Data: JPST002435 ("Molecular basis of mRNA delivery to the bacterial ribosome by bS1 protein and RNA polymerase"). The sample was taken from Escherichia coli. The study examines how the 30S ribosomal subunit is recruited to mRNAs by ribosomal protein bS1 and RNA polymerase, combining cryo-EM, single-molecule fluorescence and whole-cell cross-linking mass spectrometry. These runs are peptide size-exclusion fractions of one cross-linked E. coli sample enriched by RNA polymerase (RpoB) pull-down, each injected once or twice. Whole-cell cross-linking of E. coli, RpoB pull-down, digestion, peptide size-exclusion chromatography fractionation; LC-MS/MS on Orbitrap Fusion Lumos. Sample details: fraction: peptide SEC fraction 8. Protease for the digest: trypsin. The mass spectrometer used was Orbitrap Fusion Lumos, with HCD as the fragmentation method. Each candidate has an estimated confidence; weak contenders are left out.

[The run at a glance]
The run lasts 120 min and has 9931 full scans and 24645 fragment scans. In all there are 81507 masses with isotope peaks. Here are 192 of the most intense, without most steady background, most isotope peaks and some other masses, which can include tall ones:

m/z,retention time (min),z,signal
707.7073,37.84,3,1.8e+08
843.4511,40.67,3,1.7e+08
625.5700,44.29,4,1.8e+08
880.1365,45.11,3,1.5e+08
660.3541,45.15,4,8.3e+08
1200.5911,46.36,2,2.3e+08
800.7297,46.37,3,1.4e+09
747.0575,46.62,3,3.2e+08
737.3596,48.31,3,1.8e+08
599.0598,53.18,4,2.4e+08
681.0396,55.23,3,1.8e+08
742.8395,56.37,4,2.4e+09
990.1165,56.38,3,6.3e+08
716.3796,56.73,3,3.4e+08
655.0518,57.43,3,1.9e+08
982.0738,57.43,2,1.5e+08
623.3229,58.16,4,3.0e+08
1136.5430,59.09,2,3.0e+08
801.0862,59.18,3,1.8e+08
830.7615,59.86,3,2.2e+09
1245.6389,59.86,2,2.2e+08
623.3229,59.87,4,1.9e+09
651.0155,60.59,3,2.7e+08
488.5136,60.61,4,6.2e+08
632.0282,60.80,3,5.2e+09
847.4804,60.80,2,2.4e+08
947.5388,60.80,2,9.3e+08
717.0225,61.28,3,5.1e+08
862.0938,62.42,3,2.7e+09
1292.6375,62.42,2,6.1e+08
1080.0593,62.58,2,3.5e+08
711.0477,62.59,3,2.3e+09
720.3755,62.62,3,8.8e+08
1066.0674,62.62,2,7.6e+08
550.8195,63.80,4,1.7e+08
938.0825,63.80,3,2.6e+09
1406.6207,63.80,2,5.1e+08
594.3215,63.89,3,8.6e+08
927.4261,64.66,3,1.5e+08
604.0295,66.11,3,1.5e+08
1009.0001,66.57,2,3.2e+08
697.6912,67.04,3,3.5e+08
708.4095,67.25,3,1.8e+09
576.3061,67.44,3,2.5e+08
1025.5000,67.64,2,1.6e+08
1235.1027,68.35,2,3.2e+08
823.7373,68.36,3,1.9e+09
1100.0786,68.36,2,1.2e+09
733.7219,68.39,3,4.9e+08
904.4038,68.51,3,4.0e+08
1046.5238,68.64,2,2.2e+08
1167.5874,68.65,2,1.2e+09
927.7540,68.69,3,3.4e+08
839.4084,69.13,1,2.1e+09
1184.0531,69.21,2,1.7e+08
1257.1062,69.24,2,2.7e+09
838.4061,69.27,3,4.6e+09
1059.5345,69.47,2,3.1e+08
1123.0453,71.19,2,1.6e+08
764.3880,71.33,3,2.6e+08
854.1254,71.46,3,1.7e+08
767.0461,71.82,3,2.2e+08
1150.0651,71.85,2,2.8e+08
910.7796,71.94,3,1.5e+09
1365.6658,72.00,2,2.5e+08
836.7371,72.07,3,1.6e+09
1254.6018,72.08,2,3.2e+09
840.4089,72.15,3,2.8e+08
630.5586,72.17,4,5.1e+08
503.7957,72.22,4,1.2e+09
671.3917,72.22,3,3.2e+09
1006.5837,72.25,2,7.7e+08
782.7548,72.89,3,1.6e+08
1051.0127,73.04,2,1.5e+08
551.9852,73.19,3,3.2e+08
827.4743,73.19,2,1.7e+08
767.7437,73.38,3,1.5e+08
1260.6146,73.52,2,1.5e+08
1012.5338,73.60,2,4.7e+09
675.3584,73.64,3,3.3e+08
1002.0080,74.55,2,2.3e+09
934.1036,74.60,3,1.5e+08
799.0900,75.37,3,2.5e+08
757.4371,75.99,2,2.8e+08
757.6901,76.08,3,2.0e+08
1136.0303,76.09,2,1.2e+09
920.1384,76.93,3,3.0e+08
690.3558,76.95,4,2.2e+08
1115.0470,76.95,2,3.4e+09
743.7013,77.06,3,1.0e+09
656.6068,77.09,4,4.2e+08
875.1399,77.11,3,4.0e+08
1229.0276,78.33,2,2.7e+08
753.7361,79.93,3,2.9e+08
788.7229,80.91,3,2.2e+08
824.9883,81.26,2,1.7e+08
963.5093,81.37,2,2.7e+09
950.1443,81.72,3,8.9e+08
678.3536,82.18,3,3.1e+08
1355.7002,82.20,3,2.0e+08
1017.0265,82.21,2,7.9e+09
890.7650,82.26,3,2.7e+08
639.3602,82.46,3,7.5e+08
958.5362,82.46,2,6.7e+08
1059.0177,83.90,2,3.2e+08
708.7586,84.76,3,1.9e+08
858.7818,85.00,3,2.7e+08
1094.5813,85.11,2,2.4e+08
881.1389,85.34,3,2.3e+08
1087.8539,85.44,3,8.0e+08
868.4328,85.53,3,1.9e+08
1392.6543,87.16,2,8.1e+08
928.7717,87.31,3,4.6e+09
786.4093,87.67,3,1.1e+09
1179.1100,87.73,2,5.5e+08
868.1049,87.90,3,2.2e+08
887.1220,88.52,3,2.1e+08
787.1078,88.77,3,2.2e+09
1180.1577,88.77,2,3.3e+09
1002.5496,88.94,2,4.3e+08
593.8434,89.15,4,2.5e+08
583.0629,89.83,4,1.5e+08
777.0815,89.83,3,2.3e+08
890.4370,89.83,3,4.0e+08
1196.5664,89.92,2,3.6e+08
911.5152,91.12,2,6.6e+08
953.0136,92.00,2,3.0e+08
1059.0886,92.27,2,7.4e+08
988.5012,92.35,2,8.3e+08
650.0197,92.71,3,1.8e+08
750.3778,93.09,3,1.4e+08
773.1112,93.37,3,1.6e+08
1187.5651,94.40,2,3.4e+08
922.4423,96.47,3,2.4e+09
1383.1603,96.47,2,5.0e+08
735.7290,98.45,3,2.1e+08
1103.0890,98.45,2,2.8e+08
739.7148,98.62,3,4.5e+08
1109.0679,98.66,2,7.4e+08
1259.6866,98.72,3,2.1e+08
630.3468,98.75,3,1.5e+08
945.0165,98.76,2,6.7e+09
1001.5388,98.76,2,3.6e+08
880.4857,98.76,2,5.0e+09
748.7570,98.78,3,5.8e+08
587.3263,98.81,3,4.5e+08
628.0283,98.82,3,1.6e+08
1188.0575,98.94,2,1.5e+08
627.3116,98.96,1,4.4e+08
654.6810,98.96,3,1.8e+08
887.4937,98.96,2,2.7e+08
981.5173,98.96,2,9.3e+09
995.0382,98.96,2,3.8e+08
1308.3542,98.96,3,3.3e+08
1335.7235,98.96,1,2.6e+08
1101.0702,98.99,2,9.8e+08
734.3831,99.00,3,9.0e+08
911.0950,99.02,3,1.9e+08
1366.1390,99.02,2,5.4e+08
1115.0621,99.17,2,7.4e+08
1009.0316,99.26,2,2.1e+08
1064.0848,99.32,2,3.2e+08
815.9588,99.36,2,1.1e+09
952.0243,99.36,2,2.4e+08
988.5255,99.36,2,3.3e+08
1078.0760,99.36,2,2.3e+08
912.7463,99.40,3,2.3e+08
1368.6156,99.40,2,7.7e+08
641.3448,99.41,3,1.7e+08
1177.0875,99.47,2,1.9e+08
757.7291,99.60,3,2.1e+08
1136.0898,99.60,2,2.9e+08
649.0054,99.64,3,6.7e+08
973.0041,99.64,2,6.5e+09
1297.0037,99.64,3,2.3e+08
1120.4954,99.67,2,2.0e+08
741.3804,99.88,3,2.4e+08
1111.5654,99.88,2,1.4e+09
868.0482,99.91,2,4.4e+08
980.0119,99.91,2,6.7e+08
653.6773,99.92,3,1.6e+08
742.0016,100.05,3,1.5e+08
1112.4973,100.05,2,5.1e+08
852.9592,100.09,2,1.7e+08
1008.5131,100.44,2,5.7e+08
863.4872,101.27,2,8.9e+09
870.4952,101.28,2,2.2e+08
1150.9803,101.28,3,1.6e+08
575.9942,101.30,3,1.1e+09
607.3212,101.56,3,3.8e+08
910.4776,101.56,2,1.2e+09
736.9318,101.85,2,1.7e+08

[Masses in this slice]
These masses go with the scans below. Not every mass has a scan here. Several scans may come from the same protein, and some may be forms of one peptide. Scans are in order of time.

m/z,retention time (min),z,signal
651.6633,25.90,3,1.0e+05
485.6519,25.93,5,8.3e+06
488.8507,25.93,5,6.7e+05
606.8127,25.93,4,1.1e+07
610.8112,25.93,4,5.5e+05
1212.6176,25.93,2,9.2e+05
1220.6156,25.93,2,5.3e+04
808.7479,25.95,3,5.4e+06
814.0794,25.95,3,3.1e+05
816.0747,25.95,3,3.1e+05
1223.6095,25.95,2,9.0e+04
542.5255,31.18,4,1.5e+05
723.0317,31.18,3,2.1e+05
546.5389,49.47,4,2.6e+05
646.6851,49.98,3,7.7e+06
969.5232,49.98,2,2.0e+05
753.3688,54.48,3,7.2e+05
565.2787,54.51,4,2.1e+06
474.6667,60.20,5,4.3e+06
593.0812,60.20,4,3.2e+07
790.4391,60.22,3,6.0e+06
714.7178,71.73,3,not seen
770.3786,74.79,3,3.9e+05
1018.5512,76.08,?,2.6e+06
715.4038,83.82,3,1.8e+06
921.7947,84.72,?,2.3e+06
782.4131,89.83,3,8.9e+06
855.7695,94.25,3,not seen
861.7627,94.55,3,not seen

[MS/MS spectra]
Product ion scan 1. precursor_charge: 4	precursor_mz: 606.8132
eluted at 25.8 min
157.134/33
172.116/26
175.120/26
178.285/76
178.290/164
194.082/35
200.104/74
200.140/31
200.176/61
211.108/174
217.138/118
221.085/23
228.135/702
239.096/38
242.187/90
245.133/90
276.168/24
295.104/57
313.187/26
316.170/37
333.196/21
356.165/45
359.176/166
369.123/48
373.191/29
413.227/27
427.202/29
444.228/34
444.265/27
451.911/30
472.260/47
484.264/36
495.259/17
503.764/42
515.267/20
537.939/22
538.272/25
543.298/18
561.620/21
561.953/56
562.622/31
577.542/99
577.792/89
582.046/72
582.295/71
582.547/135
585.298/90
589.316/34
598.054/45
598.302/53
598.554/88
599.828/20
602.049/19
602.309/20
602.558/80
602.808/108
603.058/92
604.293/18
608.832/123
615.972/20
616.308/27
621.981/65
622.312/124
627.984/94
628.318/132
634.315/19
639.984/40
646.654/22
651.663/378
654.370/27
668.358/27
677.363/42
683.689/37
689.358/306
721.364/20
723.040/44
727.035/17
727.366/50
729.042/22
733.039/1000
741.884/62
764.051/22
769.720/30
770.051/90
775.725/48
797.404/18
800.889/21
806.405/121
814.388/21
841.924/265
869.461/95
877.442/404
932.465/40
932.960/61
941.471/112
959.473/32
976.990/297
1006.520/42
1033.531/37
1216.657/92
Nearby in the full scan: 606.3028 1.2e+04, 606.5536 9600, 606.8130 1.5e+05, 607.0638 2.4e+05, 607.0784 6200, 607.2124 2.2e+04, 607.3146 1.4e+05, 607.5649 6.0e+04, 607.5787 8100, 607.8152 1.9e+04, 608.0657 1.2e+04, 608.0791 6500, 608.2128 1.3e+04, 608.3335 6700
Plausible peptides:
#1 VQMLAQAAEEHPLHGGTGIAHTR (almost certain)
Peak annotations: {"175.120": "y1", "200.104": "internal AQ", "200.140": "a2", "211.108": "b2-NH3", "217.138": "internal ML-CO", "228.135": "b2", "245.133": "internal ML", "276.168": "y2", "313.187": "internal LAQ", "316.170": "internal MLA", "359.176": "b3", "373.191": "internal QML", "413.227": "y3", "444.228": "internal QMLA", "444.265": "a4", "451.911": "y13³⁺", "472.260": "b4", "484.264": "y4", "503.764": "y10²⁺", "537.939": "y15³⁺", "538.272": "b15³⁺", "543.298": "b5", "561.620": "y16³⁺", "582.046": "y22⁴⁺", "582.295": "y22⁴⁺ iso1", "582.547": "y22⁴⁺ iso2", "585.298": "y17³⁺", "599.828": "y12-H2O²⁺", "602.309": "precursor-H2O⁴⁺", "602.558": "precursor-NH3⁴⁺", "602.808": "precursor-NH3⁴⁺ iso1", "603.058": "precursor-NH3⁴⁺ iso2", "608.832": "y12²⁺", "627.984": "y18³⁺", "628.318": "y18³⁺ iso1", "651.663": "y19³⁺", "654.370": "y6", "668.358": "y13-H2O²⁺", "677.363": "y13²⁺", "689.358": "y20³⁺", "733.039": "y21³⁺", "741.884": "y14²⁺", "775.725": "y22³⁺", "797.404": "y15-H2O²⁺", "806.405": "y15²⁺", "841.924": "y16²⁺", "869.461": "y9", "877.442": "y17²⁺", "932.465": "y18-H2O²⁺", "932.960": "y18-NH3²⁺", "941.471": "y18²⁺", "976.990": "y19²⁺", "1006.520": "y10", "1033.531": "y20²⁺", "1216.657": "y12"}

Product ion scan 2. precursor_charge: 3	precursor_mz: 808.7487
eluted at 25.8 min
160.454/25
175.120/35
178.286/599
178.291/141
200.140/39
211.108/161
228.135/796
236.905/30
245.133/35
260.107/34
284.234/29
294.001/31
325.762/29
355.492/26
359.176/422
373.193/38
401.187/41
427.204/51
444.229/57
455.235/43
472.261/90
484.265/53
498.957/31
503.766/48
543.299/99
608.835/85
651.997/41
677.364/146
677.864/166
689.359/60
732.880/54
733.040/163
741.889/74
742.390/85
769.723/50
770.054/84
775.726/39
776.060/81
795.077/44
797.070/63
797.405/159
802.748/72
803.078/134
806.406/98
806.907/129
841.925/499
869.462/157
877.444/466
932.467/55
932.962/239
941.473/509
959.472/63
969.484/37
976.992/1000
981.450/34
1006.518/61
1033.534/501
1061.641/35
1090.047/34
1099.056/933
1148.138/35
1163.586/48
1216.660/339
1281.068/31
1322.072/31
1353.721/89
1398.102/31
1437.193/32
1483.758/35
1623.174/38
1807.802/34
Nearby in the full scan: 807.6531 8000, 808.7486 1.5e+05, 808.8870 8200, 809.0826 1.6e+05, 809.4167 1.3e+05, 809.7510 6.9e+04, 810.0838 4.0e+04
The same neutral mass as scan 1, in a different charge state and at about the same time. Shared peaks include scan 1's y16²⁺, y17²⁺, y18²⁺, y19²⁺, y20²⁺, y20³⁺, y21³⁺ and y22³⁺.
Plausible peptides:
#1 VQMLAQAAEEHPLHGGTGIAHTR (almost certain)
Peak annotations: {"175.120": "y1", "200.140": "a2", "211.108": "b2-NH3", "228.135": "b2", "245.133": "internal ML", "260.107": "internal QM", "359.176": "b3", "373.193": "internal QML", "444.229": "internal QMLA", "455.235": "b4-NH3", "472.261": "b4", "484.265": "y4", "503.766": "y10²⁺", "543.299": "b5", "608.835": "y12²⁺", "677.364": "y13²⁺", "677.864": "y13²⁺ iso1", "689.359": "y20³⁺", "732.880": "y14-H2O²⁺", "733.040": "y21³⁺", "741.889": "y14²⁺", "742.390": "b7", "775.726": "y22³⁺", "776.060": "y22³⁺ iso1", "797.405": "y15-H2O²⁺", "802.748": "precursor-H2O³⁺", "803.078": "precursor-NH3³⁺", "806.406": "y15²⁺", "806.907": "b15²⁺", "841.925": "y16²⁺", "869.462": "y9", "877.444": "y17²⁺", "932.467": "y18-H2O²⁺", "932.962": "y18-NH3²⁺", "941.473": "y18²⁺", "976.992": "y19²⁺", "1006.518": "y10", "1033.534": "y20²⁺", "1090.047": "y21-H2O²⁺", "1099.056": "y21²⁺", "1216.660": "y12", "1353.721": "y13"}

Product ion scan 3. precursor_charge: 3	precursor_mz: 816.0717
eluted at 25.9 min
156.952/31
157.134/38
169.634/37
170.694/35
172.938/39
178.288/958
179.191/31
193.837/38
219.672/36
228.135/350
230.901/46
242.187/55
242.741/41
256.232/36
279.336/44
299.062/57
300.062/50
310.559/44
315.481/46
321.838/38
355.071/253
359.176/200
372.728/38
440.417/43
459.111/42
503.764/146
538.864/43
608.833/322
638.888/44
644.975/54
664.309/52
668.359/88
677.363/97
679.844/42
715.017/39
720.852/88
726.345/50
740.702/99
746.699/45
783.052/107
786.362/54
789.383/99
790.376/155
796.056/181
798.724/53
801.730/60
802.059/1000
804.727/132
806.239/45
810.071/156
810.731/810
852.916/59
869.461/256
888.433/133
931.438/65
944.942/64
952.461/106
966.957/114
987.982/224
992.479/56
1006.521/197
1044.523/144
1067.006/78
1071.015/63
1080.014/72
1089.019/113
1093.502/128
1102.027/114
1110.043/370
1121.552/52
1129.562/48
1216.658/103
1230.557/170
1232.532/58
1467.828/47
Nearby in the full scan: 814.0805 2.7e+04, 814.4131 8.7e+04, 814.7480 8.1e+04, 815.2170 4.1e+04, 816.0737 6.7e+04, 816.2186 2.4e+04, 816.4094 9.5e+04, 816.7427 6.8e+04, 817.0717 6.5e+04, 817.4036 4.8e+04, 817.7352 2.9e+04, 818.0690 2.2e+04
Against scan 2, this peptide measures about 21.97 Da heavier. Recurring here: that scan's b2, b3, y9, y10, y10²⁺, y12, y12²⁺ and y13²⁺. Shifted by that mass, divided by the ion's charge: scan 2's y16²⁺ to 852.916, y17²⁺ to 888.433, y18²⁺ to 952.461, y19²⁺ to 987.982, y20²⁺ to 1044.523.
Plausible peptides:
#1 VQMLAQAAEEHPLHGGTGIAHTR and a sodium ion in place of a proton (+21.982 Da), position not fixed by the fragments (highly likely)
Peak annotations: {"228.135": "b2", "359.176": "b3", "503.764": "y10²⁺", "608.833": "y12²⁺", "664.309": "b12²⁺", "668.359": "y13-H2O²⁺", "677.363": "y13²⁺", "720.852": "b13²⁺", "783.052": "y22³⁺", "789.383": "b14²⁺", "810.071": "precursor-H2O³⁺", "852.916": "y16²⁺", "869.461": "y9", "888.433": "y17²⁺", "952.461": "y18²⁺", "987.982": "y19²⁺", "1006.521": "y10", "1044.523": "y20²⁺", "1093.502": "b10", "1110.043": "y21²⁺", "1216.658": "y12", "1230.557": "b11"}

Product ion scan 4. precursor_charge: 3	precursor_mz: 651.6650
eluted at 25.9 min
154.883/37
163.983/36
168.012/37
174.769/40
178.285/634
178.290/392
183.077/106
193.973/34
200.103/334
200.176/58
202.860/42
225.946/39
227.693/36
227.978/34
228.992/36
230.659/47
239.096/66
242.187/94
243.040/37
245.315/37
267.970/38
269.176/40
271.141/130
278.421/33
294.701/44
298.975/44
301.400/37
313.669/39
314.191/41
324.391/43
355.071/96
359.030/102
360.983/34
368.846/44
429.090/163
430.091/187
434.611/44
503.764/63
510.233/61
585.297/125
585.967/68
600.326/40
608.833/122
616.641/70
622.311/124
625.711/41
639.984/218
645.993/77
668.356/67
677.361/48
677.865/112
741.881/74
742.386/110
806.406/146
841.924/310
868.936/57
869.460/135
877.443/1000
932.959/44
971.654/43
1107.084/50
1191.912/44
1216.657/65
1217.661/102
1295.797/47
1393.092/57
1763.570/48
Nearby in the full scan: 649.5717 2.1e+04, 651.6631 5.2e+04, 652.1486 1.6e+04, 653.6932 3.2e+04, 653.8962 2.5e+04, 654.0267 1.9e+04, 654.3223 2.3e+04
Compared with scan 1, the neutral mass is about 471.25 Da lighter. The two peak together, so the shorter may have broken off the longer in the ion source. The peaks in common include that scan's y12, y12²⁺, y13²⁺, y14²⁺, y15²⁺, y16²⁺, y17²⁺ and y17³⁺.
Plausible peptides:
#1 AQAAEEHPLHGGTGIAHTR (highly likely)
Peak annotations: {"183.077": "b2-NH3", "200.103": "b2", "271.141": "b3", "503.764": "y10²⁺", "585.297": "y17³⁺", "608.833": "y12²⁺", "645.993": "precursor-NH3³⁺", "668.356": "y13-H2O²⁺", "677.361": "y13²⁺", "741.881": "y14²⁺", "742.386": "y14²⁺ iso1", "806.406": "y15²⁺", "841.924": "y16²⁺", "868.936": "y17-NH3²⁺", "869.460": "y9", "877.443": "y17²⁺", "932.959": "y18-NH3²⁺", "1216.657": "y12"}

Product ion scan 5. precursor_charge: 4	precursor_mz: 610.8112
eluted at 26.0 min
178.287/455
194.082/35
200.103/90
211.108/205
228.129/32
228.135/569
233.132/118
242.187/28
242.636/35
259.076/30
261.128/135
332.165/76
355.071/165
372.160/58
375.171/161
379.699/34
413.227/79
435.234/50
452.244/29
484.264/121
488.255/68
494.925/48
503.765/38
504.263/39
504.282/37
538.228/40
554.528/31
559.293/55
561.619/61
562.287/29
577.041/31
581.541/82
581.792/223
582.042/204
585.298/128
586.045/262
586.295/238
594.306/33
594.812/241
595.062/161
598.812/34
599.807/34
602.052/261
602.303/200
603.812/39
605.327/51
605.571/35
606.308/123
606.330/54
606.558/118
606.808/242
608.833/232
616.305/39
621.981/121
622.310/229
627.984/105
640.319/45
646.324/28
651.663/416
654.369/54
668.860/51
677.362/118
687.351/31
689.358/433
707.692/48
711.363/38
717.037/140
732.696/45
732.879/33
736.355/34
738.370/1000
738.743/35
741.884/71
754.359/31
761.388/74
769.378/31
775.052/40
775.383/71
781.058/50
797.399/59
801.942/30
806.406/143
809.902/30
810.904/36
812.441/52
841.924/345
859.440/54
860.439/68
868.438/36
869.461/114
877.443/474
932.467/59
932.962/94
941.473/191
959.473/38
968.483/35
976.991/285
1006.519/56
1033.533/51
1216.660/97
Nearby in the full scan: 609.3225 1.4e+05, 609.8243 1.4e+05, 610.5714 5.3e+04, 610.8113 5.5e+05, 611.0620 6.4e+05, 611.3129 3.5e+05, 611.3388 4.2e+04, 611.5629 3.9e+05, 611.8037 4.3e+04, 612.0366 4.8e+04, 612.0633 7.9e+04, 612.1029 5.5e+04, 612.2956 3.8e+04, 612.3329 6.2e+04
Compared with scan 2, the neutral mass is about 15.99 Da heavier. Shared peaks include that scan's y14²⁺, y15²⁺, y16²⁺, y17²⁺, y18²⁺, y19²⁺, y20²⁺ and y20³⁺. Shifted by that mass, divided by the ion's charge: scan 2's b3 to 375.171, b4 to 488.255, b5 to 559.293, y21³⁺ to 738.370, y22³⁺ to 781.058.
Plausible peptides:
#1 VQM(ox)LAQAAEEHPLHGGTGIAHTR (almost certain)
Peak annotations: {"200.103": "internal AQ", "211.108": "b2-NH3", "228.135": "b2", "233.132": "internal M(ox)L-CO", "242.636": "y4²⁺", "261.128": "internal M(ox)L", "332.165": "internal M(ox)LA", "375.171": "b3", "413.227": "y3", "435.234": "y9²⁺", "484.264": "y4", "488.255": "b4", "494.925": "y14³⁺", "503.765": "y10²⁺", "504.263": "y10²⁺ iso1", "559.293": "b5", "561.619": "y16³⁺", "585.298": "y17³⁺", "586.045": "y22⁴⁺", "586.295": "y22⁴⁺ iso1", "594.812": "precursor-CH4SO⁴⁺", "595.062": "precursor-CH4SO⁴⁺ iso1", "606.308": "precursor-H2O⁴⁺", "606.558": "precursor-NH3⁴⁺", "606.808": "precursor-NH3⁴⁺ iso1", "608.833": "y12²⁺", "627.984": "y18³⁺", "651.663": "y19³⁺", "654.369": "y6", "677.362": "y13²⁺", "687.351": "b6", "689.358": "y20³⁺", "732.879": "y14-H2O²⁺", "738.370": "y21³⁺", "741.884": "y14²⁺", "781.058": "y22³⁺", "797.399": "y15-H2O²⁺", "806.406": "y15²⁺", "812.441": "y8", "841.924": "y16²⁺", "868.438": "y17-H2O²⁺", "869.461": "y9", "877.443": "y17²⁺", "932.467": "y18-H2O²⁺", "932.962": "y18-NH3²⁺", "941.473": "y18²⁺", "968.483": "y19-NH3²⁺", "976.991": "y19²⁺", "1006.519": "y10", "1033.533": "y20²⁺", "1216.660": "y12"}

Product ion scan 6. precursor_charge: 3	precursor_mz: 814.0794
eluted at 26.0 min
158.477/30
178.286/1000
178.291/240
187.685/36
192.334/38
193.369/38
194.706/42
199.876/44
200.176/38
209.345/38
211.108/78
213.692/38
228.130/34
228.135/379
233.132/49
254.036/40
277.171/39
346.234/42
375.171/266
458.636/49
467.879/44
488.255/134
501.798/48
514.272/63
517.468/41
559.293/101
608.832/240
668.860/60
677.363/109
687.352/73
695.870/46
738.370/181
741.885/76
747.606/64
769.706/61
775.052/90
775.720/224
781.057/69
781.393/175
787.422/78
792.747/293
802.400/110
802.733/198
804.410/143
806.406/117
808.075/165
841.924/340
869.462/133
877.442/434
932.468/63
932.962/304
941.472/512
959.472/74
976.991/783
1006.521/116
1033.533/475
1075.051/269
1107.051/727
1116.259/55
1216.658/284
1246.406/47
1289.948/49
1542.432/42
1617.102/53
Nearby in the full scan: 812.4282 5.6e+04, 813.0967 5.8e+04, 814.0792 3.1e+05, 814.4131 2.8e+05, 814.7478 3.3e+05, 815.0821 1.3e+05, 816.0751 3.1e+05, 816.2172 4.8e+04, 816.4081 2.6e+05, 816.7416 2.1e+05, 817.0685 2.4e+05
Same neutral mass as scan 5, in a different charge state and at about the same time. The peaks in common include scan 5's y15²⁺, y16²⁺, y17²⁺, y18²⁺, y19²⁺, y20²⁺, y21³⁺ and y22³⁺.
Plausible peptides:
#1 VQM(ox)LAQAAEEHPLHGGTGIAHTR (almost certain)
Peak annotations: {"211.108": "b2-NH3", "228.135": "b2", "375.171": "b3", "488.255": "b4", "559.293": "b5", "608.832": "y12²⁺", "677.363": "y13²⁺", "687.352": "b6", "738.370": "y21³⁺", "741.885": "y14²⁺", "781.057": "y22³⁺", "781.393": "y22³⁺ iso1", "792.747": "precursor-CH4SO³⁺", "806.406": "y15²⁺", "808.075": "precursor-H2O³⁺", "841.924": "y16²⁺", "869.462": "y9", "877.442": "y17²⁺", "932.468": "y18-H2O²⁺", "932.962": "y18-NH3²⁺", "941.472": "y18²⁺", "976.991": "y19²⁺", "1006.521": "y10", "1033.533": "y20²⁺", "1075.051": "y21-CH4SO²⁺", "1107.051": "y21²⁺", "1216.658": "y12"}

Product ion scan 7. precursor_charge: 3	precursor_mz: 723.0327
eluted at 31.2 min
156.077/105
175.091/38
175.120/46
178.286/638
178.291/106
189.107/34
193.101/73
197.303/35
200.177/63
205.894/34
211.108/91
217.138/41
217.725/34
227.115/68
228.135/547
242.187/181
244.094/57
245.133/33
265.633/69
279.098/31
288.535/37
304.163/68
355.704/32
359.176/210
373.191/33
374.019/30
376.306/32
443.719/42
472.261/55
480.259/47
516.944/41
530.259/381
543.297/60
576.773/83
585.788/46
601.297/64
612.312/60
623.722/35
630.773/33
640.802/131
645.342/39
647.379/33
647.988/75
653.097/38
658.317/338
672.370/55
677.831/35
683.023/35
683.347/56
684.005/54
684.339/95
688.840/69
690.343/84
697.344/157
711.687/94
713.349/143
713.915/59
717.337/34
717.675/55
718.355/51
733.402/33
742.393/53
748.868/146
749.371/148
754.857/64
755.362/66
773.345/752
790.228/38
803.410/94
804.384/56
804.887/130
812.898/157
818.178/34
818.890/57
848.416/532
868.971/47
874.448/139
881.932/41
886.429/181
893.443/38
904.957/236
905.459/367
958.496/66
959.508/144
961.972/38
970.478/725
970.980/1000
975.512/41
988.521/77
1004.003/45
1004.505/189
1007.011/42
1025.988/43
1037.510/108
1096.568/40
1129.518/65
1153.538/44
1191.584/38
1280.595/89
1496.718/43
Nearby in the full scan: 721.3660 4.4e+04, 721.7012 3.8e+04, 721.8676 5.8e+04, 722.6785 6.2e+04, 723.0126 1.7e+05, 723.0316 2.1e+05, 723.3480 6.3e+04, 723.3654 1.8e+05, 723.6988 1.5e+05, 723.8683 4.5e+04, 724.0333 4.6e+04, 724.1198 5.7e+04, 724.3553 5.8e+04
Compared with scan 1, this peptide measures about 257.15 Da lighter. Recurring here: that scan's b2, b3, b4 and b5. Moved by the same mass: scan 1's y3 to 156.077 (y1 here), y4 to 227.115 (y2 here), y9 to 612.312 (y7 here), y10 to 749.371 (y8 here), y12 to 959.508 (y10 here).
Plausible peptides:
#1 VQMLAQAAEEHPLHGGTGIAH (almost certain)
Peak annotations: {"156.077": "y1", "211.108": "b2-NH3", "217.138": "internal ML-CO", "227.115": "y2", "228.135": "b2", "245.133": "internal ML", "359.176": "b3", "373.191": "internal QML", "472.261": "b4", "480.259": "y10²⁺", "543.297": "b5", "612.312": "y7", "677.831": "y13²⁺", "713.349": "y14²⁺", "742.393": "b7", "748.868": "y15²⁺", "749.371": "y8", "804.384": "y16-NH3²⁺", "812.898": "y16²⁺", "848.416": "y17²⁺", "904.957": "y18²⁺", "905.459": "y18²⁺ iso1", "959.508": "y10", "970.478": "y19²⁺", "970.980": "y19²⁺ iso1", "1025.988": "y20-NH3²⁺", "1096.568": "y11", "1496.718": "y15"}

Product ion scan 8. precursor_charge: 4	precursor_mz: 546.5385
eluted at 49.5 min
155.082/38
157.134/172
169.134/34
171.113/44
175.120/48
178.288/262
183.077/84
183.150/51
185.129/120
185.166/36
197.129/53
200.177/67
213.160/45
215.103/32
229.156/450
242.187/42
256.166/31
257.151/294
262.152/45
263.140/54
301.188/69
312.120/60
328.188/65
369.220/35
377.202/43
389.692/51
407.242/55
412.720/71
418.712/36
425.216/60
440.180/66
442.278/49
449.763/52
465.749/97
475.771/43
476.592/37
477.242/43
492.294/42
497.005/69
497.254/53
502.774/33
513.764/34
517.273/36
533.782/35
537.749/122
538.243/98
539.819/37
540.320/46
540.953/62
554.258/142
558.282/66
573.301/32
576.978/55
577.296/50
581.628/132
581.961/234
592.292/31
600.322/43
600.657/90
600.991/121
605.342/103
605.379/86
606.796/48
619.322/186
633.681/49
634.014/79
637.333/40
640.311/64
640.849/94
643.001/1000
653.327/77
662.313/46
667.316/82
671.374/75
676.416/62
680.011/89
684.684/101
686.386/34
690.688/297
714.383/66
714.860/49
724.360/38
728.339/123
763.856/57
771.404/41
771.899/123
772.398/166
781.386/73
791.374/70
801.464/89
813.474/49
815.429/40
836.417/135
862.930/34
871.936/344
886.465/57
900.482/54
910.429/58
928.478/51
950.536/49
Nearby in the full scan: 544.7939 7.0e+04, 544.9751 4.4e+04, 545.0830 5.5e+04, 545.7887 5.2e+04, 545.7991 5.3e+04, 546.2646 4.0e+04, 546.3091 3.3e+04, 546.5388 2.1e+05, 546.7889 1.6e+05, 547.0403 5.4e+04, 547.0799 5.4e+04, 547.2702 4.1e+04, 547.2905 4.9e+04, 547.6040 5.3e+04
Plausible peptides:
#1 IE(me)ALAEDFSDKHHALFLGR (highly likely)
Peak annotations: {"157.134": "internal AL-CO", "171.113": "internal LG", "175.120": "y1", "185.129": "internal AL", "215.103": "internal E(me)A", "229.156": "a2", "256.166": "internal ALA", "257.151": "b2", "328.188": "b3", "407.242": "y7²⁺", "475.771": "y8²⁺", "476.592": "y12³⁺", "492.294": "y4", "539.819": "y9²⁺", "540.320": "y9²⁺ iso1", "581.628": "y15³⁺", "581.961": "y15³⁺ iso1", "605.379": "y5", "619.322": "y16³⁺", "640.849": "y11²⁺", "643.001": "y17³⁺", "676.416": "y6", "690.688": "y18³⁺", "714.383": "y12²⁺", "771.899": "y13²⁺", "772.398": "y13²⁺ iso1", "813.474": "y7", "836.417": "y14²⁺", "862.930": "y15-H2O²⁺", "871.936": "y15²⁺", "928.478": "y16²⁺", "950.536": "y8"}

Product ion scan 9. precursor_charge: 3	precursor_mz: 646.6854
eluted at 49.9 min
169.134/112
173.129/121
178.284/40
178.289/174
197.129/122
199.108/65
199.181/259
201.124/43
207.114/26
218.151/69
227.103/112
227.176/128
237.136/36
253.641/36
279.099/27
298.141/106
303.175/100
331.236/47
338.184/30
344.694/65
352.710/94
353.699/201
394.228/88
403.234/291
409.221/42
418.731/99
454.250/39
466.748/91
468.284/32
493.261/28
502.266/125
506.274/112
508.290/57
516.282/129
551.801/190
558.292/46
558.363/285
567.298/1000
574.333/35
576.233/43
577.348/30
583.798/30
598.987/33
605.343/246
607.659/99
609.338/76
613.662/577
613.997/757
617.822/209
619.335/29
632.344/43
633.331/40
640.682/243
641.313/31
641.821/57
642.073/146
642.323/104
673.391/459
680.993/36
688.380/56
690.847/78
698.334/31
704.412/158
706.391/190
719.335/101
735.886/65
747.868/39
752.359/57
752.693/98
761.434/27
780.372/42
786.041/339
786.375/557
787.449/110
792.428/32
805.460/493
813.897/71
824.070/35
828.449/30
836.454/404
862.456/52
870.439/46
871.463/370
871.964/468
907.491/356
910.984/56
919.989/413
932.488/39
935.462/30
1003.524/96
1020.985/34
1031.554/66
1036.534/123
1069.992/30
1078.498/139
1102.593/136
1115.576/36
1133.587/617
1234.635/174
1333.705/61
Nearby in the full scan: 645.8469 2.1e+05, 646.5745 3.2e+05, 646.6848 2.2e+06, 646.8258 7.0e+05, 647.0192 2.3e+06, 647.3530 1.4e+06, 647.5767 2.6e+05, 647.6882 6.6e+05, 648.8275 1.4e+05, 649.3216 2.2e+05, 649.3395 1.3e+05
Plausible peptides:
#1 VPSAIHVTPEAYDGGLLAK (almost certain)
Peak annotations: {"169.134": "a2", "197.129": "b2", "199.108": "internal TP", "199.181": "internal LL-CO", "201.124": "y2-NH3", "218.151": "y2", "227.103": "internal PE", "227.176": "internal LL", "237.136": "internal HV", "279.099": "internal YD", "298.141": "internal PEA", "303.175": "b6²⁺", "331.236": "y3", "338.184": "internal HVT", "352.710": "b7²⁺", "394.228": "b8-H2O²⁺", "403.234": "b8²⁺", "409.221": "internal SAIH", "418.731": "y8²⁺", "454.250": "y9²⁺", "468.284": "b5", "506.274": "internal PSAIH", "516.282": "b10²⁺", "551.801": "b11²⁺", "558.292": "y11-H2O²⁺", "558.363": "y6", "567.298": "y11²⁺", "576.233": "internal PEAYD", "577.348": "a6", "605.343": "b6", "613.662": "y18³⁺", "613.997": "y18³⁺ iso1", "617.822": "y12²⁺", "633.331": "b12²⁺", "640.682": "precursor-H2O³⁺", "673.391": "y7", "690.847": "b13²⁺", "704.412": "b7", "735.886": "y14²⁺", "747.868": "b15²⁺", "787.449": "b8-H2O", "792.428": "y15²⁺", "805.460": "b8", "836.454": "y8", "862.456": "y17-H2O²⁺", "871.463": "y17²⁺", "871.964": "y17²⁺ iso1", "907.491": "y9", "910.984": "y18-H2O²⁺", "919.989": "y18²⁺", "1031.554": "b10", "1036.534": "y10", "1102.593": "b11", "1115.576": "y11-H2O", "1133.587": "y11", "1234.635": "y12", "1333.705": "y13"}

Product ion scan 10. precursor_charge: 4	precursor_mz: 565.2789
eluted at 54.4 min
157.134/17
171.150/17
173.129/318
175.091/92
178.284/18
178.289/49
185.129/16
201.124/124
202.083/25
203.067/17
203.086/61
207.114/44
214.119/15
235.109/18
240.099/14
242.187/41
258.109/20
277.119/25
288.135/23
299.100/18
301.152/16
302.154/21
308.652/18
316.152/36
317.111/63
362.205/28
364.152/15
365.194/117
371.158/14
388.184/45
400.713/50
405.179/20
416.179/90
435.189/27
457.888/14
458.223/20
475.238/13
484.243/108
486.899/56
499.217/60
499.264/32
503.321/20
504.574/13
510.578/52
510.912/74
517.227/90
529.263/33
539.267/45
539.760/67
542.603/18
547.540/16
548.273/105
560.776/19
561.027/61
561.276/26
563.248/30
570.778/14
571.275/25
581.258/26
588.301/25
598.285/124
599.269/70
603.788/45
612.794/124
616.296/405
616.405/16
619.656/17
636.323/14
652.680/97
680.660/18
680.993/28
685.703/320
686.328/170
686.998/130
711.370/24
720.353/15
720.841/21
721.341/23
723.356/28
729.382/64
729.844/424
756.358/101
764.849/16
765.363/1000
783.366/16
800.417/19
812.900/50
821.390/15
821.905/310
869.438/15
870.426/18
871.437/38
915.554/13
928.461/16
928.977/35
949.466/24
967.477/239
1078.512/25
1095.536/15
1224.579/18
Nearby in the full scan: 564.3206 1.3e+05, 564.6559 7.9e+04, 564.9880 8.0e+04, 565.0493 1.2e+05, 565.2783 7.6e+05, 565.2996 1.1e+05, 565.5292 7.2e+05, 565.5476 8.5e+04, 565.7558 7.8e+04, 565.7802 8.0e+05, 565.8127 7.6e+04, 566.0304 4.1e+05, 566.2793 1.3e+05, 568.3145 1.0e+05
Plausible peptides:
#1 SLDSNVIASFEQPFSHHGGTK (almost certain)
Peak annotations: {"157.134": "internal IA-CO", "173.129": "a2", "185.129": "internal IA", "201.124": "b2", "202.083": "internal SN", "203.067": "internal DS", "207.114": "internal SF-CO", "214.119": "internal NV", "235.109": "internal SF", "240.099": "internal EQ-H2O", "258.109": "internal EQ", "277.119": "internal FE", "299.100": "internal DSN-H2O", "301.152": "internal SNV", "316.152": "b3", "317.111": "internal DSN", "362.205": "y4", "364.152": "internal SFE", "405.179": "internal FEQ", "416.179": "internal DSNV", "435.189": "internal ASFE", "457.888": "y12³⁺", "458.223": "y12³⁺ iso1", "475.238": "y9-H2O²⁺", "484.243": "y9²⁺", "486.899": "y13³⁺", "499.217": "b5-H2O", "499.264": "y5", "510.578": "y14³⁺", "510.912": "y14³⁺ iso1", "517.227": "b5", "539.267": "y10-H2O²⁺", "539.760": "y10-NH3²⁺", "548.273": "y10²⁺", "560.776": "precursor-H2O⁴⁺", "561.027": "precursor-NH3⁴⁺", "561.276": "precursor-NH3⁴⁺ iso1", "588.301": "a6", "598.285": "b6-H2O", "599.269": "b6-NH3", "603.788": "y11-H2O²⁺", "612.794": "y11²⁺", "616.296": "b6", "636.323": "y6", "686.328": "y12²⁺", "711.370": "b7-H2O", "720.841": "y13-H2O²⁺", "721.341": "y13-H2O²⁺ iso1", "723.356": "y7", "729.382": "b7", "729.844": "y13²⁺", "756.358": "y14-H2O²⁺", "765.363": "y14²⁺", "800.417": "b8", "812.900": "y15-H2O²⁺", "821.905": "y15²⁺", "869.438": "b9-H2O", "870.426": "y8", "871.437": "y16²⁺", "928.461": "y17²⁺", "949.466": "y9-H2O", "967.477": "y9", "1078.512": "y10-NH3", "1095.536": "y10", "1224.579": "y11"}
Another precursor seems to contribute: AMVVDQFREHEGEIITGVVK (4+), giving b2 203.086, b3 302.154, y5 503.321, y6 616.405, y9 915.554

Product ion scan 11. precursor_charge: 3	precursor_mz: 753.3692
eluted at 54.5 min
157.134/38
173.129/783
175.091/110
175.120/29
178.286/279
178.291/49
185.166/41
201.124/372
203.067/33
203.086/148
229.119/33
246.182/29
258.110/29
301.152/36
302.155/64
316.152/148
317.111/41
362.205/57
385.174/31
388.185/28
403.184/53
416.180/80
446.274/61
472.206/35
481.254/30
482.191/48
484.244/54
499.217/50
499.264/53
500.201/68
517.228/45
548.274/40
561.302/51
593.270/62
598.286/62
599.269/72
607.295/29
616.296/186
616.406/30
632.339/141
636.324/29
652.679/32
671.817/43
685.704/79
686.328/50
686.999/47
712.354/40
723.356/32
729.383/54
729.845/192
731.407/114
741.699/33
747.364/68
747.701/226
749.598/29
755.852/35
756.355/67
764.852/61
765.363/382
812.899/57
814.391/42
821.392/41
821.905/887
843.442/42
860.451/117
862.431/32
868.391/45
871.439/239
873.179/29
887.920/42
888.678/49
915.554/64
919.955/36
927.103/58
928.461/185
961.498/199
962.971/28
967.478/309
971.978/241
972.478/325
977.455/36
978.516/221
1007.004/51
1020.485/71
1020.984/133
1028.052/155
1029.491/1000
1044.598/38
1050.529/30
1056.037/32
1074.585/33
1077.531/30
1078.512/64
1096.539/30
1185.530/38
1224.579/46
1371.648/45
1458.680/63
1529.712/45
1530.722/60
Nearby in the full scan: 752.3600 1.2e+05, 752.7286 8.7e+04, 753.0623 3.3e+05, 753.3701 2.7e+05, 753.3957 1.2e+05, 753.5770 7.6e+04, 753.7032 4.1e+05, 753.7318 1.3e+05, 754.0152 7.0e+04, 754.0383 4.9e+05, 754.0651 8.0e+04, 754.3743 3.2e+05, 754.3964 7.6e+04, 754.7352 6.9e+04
The same neutral mass as scan 10, in a different charge state and at about the same time. Shared peaks include scan 10's y10²⁺, y11, y12²⁺, y13²⁺, y14²⁺, y15²⁺, y16²⁺ and y17²⁺.
Plausible peptides:
#1 SLDSNVIASFEQPFSHHGGTK (almost certain)
Peak annotations: {"173.129": "a2", "201.124": "b2", "203.067": "internal DS", "229.119": "internal LD", "258.110": "internal EQ", "301.152": "internal SNV", "316.152": "b3", "317.111": "internal DSN", "362.205": "y4", "385.174": "b4-H2O", "403.184": "b4", "416.180": "internal DSNV", "481.254": "y5-H2O", "484.244": "y9²⁺", "499.217": "b5-H2O", "499.264": "y5", "500.201": "b5-NH3", "517.228": "b5", "548.274": "y10²⁺", "598.286": "b6-H2O", "599.269": "b6-NH3", "616.296": "b6", "636.324": "y6", "686.328": "y12²⁺", "712.354": "b7-NH3", "723.356": "y7", "729.383": "b7", "729.845": "y13²⁺", "747.364": "precursor-H2O³⁺", "756.355": "y14-H2O²⁺", "765.363": "y14²⁺", "812.899": "y15-H2O²⁺", "821.905": "y15²⁺", "862.431": "y16-H2O²⁺", "871.439": "y16²⁺", "919.955": "y17-NH3²⁺", "928.461": "y17²⁺", "962.971": "y18-H2O²⁺", "967.478": "y9", "971.978": "y18²⁺", "972.478": "y18²⁺ iso1", "977.455": "b18²⁺", "1020.485": "y19-H2O²⁺", "1020.984": "y19-NH3²⁺", "1029.491": "y19²⁺", "1077.531": "y10-H2O", "1078.512": "y10-NH3", "1224.579": "y11", "1371.648": "y12", "1458.680": "y13", "1529.712": "y14", "1530.722": "y14 iso1"}
Another precursor seems to contribute: FAHSNGQLNDTLTEVADGTLR (3+), giving y1 175.120, y4 446.274, y5 561.302, y6 632.339, y7 731.407, y8 860.451, y9 961.498, y10 1074.585, b11 1185.530

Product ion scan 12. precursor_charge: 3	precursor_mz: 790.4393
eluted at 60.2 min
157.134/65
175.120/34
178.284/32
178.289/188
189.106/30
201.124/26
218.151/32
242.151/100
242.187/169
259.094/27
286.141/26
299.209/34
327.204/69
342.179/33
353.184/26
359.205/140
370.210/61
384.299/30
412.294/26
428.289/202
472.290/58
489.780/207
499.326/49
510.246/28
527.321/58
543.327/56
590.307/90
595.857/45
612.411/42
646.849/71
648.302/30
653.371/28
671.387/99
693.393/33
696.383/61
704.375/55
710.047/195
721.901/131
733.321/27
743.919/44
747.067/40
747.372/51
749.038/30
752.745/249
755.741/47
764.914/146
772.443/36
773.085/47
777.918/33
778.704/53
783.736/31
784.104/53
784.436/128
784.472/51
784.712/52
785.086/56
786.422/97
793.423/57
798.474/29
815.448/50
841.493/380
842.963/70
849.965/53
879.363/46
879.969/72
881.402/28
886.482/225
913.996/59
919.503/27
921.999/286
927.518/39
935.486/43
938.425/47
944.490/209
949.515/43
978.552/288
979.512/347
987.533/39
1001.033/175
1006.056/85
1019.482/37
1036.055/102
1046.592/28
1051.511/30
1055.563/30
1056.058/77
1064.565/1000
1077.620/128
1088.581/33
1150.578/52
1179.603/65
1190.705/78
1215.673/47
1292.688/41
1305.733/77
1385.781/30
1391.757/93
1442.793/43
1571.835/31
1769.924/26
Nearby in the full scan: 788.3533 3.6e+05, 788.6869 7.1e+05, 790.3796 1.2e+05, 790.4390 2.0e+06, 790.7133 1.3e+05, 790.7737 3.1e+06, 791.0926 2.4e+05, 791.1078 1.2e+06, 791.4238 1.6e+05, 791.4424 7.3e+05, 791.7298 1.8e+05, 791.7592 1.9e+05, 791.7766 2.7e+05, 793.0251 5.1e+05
Plausible peptides:
#1 LKGLDASIEHDIVHGLQALPSR (almost certain)
Peak annotations: {"175.120": "y1", "201.124": "internal SI", "242.151": "internal LQ", "242.187": "b2", "286.141": "internal GLD", "299.209": "b3", "342.179": "y3-NH3", "359.205": "y3", "370.210": "internal GLQA", "384.299": "a4", "412.294": "b4", "472.290": "y4", "489.780": "y9²⁺", "499.326": "a5", "527.321": "b5", "543.327": "y5", "590.307": "b11²⁺", "595.857": "y11²⁺", "646.849": "b12²⁺", "653.371": "y12²⁺", "671.387": "y6", "696.383": "b13²⁺", "710.047": "y20³⁺", "721.901": "y13²⁺", "752.745": "y21³⁺", "764.914": "b14²⁺", "784.436": "precursor-H2O³⁺", "784.472": "y7", "786.422": "y14²⁺", "793.423": "b15²⁺", "798.474": "b8", "841.493": "y8", "842.963": "y15²⁺", "849.965": "b16²⁺", "886.482": "y16²⁺", "913.996": "b17²⁺", "921.999": "y17²⁺", "927.518": "b9", "949.515": "b18²⁺", "978.552": "y9", "979.512": "y18²⁺", "1006.056": "b19²⁺", "1036.055": "y19²⁺", "1055.563": "y20-H2O²⁺", "1056.058": "y20-NH3²⁺", "1077.620": "y10", "1179.603": "b11", "1190.705": "y11", "1292.688": "b12", "1305.733": "y12", "1391.757": "b13", "1442.793": "y13", "1571.835": "y14"}

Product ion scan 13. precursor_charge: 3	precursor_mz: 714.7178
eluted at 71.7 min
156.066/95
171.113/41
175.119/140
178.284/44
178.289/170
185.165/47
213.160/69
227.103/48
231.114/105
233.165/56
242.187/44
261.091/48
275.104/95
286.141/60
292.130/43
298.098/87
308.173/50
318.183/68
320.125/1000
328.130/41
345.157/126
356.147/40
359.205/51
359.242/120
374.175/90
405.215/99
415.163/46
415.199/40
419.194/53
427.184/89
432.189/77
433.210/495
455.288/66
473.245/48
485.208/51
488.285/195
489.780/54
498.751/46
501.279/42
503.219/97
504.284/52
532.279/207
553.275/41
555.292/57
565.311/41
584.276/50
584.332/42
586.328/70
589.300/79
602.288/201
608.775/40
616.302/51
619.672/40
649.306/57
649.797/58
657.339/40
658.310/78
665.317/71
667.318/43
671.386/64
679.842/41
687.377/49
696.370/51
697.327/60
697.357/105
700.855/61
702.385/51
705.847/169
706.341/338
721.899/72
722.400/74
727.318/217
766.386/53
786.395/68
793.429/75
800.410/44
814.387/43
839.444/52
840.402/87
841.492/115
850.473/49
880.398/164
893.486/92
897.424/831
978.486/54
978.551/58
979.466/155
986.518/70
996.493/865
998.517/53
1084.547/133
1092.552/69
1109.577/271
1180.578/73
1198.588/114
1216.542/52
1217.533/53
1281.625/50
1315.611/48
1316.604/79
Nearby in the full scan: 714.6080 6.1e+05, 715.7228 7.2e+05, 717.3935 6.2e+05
Plausible peptides:
#1 GLDASIE(me)HDIVHGLQALPSR (about even)
Peak annotations: {"171.113": "b2", "175.119": "y1", "286.141": "b3", "359.205": "y3", "489.780": "y9²⁺", "619.672": "y17³⁺", "671.386": "y6", "679.842": "b13²⁺", "721.899": "y13²⁺", "722.400": "y13²⁺ iso1", "793.429": "y14²⁺", "800.410": "b15²⁺", "841.492": "y8", "893.486": "y16²⁺", "978.551": "y9", "986.518": "y18²⁺"}

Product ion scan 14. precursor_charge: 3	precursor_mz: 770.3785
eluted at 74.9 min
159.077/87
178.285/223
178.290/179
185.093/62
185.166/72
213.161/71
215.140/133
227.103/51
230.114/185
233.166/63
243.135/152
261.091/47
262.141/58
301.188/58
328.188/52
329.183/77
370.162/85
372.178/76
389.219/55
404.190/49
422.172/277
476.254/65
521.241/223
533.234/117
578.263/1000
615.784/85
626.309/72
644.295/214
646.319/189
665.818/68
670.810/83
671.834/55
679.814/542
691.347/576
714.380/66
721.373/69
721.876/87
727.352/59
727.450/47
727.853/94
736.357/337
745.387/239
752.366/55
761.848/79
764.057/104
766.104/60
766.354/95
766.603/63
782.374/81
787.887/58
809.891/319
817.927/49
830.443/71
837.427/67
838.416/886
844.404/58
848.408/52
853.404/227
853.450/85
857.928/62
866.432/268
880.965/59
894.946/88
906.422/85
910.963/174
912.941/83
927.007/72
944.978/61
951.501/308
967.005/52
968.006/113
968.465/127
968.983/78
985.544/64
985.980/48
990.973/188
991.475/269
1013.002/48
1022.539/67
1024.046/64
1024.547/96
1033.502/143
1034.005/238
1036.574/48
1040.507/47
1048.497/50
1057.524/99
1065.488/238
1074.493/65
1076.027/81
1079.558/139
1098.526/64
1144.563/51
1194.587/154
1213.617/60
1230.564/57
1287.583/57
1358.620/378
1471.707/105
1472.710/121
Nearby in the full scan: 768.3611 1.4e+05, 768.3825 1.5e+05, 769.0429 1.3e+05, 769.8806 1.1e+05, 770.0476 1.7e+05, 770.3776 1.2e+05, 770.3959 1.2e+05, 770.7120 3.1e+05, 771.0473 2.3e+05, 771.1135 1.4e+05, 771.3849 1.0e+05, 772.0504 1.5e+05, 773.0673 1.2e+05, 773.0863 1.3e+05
Plausible peptides:
#1 SAAVGLSHNMFDGALFLGVC(cam)DK (almost certain)
Peak annotations: {"159.077": "b2", "230.114": "b3", "262.141": "y2", "301.188": "a4", "329.183": "b4", "389.219": "internal GALF", "422.172": "y3", "476.254": "y8²⁺", "521.241": "y4", "578.263": "y5", "615.784": "b12²⁺", "644.295": "b13²⁺", "670.810": "b14-H2O²⁺", "679.814": "b14²⁺", "691.347": "y6", "727.352": "b15-H2O²⁺", "727.853": "b15-H2O²⁺ iso1", "736.357": "b15²⁺", "809.891": "b16²⁺", "837.427": "b9", "838.416": "y7", "853.404": "y15-H2O²⁺", "857.928": "b17-NH3²⁺", "866.432": "b17²⁺", "894.946": "b18²⁺", "951.501": "y8", "968.465": "b10", "990.973": "y18²⁺", "991.475": "y18²⁺ iso1", "1022.539": "y9", "1040.507": "y19²⁺", "1076.027": "y20²⁺", "1079.558": "y10", "1194.587": "y11", "1230.564": "b12", "1287.583": "b13", "1358.620": "b14", "1471.707": "b15", "1472.710": "y13"}

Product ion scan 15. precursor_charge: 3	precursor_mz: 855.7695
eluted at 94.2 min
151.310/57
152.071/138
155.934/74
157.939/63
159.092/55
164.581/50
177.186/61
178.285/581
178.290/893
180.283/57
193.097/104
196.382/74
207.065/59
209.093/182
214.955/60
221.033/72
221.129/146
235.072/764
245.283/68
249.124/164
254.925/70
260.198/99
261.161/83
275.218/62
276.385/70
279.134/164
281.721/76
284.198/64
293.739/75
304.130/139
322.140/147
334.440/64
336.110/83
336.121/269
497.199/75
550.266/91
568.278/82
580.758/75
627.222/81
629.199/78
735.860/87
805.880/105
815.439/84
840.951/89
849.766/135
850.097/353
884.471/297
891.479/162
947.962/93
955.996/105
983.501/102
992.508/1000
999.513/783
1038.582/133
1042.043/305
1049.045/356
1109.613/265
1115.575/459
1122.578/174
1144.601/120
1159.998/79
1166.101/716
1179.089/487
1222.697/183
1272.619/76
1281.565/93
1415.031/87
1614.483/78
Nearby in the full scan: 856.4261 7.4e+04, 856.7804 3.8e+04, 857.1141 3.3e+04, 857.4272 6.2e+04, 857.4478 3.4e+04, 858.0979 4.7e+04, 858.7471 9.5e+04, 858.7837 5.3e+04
Plausible peptides: unassigned

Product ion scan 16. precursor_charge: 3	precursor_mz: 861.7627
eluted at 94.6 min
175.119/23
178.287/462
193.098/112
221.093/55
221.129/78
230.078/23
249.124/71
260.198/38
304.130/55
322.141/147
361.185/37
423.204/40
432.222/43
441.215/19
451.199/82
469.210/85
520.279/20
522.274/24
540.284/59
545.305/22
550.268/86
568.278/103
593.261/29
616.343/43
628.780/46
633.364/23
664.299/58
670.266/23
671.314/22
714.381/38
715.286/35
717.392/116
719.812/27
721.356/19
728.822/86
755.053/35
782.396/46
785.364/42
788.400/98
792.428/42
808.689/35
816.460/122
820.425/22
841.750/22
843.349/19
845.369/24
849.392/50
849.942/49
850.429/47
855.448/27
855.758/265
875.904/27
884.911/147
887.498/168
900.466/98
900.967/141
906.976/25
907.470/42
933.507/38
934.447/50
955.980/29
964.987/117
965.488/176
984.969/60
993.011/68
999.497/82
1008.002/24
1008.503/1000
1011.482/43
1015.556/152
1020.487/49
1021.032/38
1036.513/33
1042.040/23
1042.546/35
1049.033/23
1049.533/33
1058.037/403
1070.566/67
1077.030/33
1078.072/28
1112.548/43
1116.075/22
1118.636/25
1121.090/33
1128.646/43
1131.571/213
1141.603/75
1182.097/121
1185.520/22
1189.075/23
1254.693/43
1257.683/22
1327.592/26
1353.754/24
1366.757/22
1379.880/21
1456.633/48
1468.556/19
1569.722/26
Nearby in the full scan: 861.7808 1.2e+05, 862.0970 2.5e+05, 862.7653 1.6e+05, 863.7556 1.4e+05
Plausible peptides:
#1 GYTFVSETDTEVIAHLVNW(diox)ELK (highly likely)
Peak annotations: {"193.098": "a2", "221.093": "b2", "221.129": "internal TF-CO", "249.124": "internal TF", "260.198": "y2", "304.130": "b3-H2O", "322.141": "b3", "361.185": "y5²⁺", "441.215": "a4", "451.199": "b4-H2O", "469.210": "b4", "540.284": "a5", "550.268": "b5-H2O", "568.278": "b5", "721.356": "y5", "788.400": "y20³⁺", "792.428": "y13²⁺", "820.425": "y6", "849.942": "y14²⁺", "855.758": "precursor-H2O³⁺", "900.466": "y15²⁺", "900.967": "y15²⁺ iso1", "933.507": "y7", "955.980": "y16-H2O²⁺", "964.987": "y16²⁺", "965.488": "y16²⁺ iso1", "999.497": "y17-H2O²⁺", "1008.503": "y17²⁺", "1049.033": "y18-H2O²⁺", "1049.533": "y18-NH3²⁺", "1058.037": "y18²⁺", "1070.566": "y8", "1131.571": "y19²⁺", "1141.603": "y9", "1182.097": "y20²⁺", "1254.693": "y10", "1353.754": "y11"}

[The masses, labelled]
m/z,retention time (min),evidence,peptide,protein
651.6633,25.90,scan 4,AQAAEEHPLHGGTGIAHTR,glmS
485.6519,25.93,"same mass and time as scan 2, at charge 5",VQMLAQAAEEHPLHGGTGIAHTR,glmS
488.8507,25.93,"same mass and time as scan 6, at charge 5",VQM(ox)LAQAAEEHPLHGGTGIAHTR,glmS
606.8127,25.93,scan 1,VQMLAQAAEEHPLHGGTGIAHTR,glmS
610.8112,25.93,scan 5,VQM(ox)LAQAAEEHPLHGGTGIAHTR,glmS
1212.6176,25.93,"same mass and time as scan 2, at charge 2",VQMLAQAAEEHPLHGGTGIAHTR,glmS
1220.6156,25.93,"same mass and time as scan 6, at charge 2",VQM(ox)LAQAAEEHPLHGGTGIAHTR,glmS
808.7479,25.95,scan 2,VQMLAQAAEEHPLHGGTGIAHTR,glmS
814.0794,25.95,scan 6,VQM(ox)LAQAAEEHPLHGGTGIAHTR,glmS
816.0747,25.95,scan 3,VQMLAQAAEEHPLHGGTGIAHTR with a sodium ion in place of a proton (+21.982 Da); the site is not settled,glmS
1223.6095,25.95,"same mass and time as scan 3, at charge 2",VQMLAQAAEEHPLHGGTGIAHTR with a sodium ion in place of a proton (+21.982 Da); the site is not settled,glmS
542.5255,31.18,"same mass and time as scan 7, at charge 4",VQMLAQAAEEHPLHGGTGIAH,glmS
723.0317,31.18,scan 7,VQMLAQAAEEHPLHGGTGIAH,glmS
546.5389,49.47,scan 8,IE(me)ALAEDFSDKHHALFLGR,glmS
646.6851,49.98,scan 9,VPSAIHVTPEAYDGGLLAK,edd
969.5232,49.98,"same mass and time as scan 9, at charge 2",VPSAIHVTPEAYDGGLLAK,edd
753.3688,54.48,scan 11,SLDSNVIASFEQPFSHHGGTK,edd
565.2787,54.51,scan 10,SLDSNVIASFEQPFSHHGGTK,edd
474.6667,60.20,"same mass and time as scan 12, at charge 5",LKGLDASIEHDIVHGLQALPSR,glmS
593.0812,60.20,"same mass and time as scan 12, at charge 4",LKGLDASIEHDIVHGLQALPSR,glmS
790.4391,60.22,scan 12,LKGLDASIEHDIVHGLQALPSR,glmS
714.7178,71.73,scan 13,GLDASIE(me)HDIVHGLQALPSR (only a guess),"glmS, if the peptide is right"
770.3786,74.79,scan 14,SAAVGLSHNMFDGALFLGVC(cam)DK,edd
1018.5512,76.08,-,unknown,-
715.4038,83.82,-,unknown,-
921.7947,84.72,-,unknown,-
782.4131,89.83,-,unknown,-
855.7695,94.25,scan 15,unknown,-
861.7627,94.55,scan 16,GYTFVSETDTEVIAHLVNW(diox)ELK,glmS

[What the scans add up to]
- Scans 1, 2, 3, 4, 5, 6, 7, 8, 12 and 16: 6 peptides of Glutamine--fructose-6-phosphate aminotransferase [isomerizing] (glmS, Q8XEG2). These scans cover residues 52-74, 116-137, 423-444 and 455-473 of its 609 residues. Scan 13 may belong here too.
- Scans 9, 10, 11 and 14: 3 peptides of Phosphogluconate dehydratase (edd, P0ADF7). These scans cover residues 135-156, 401-421 and 519-537 of its 603 residues.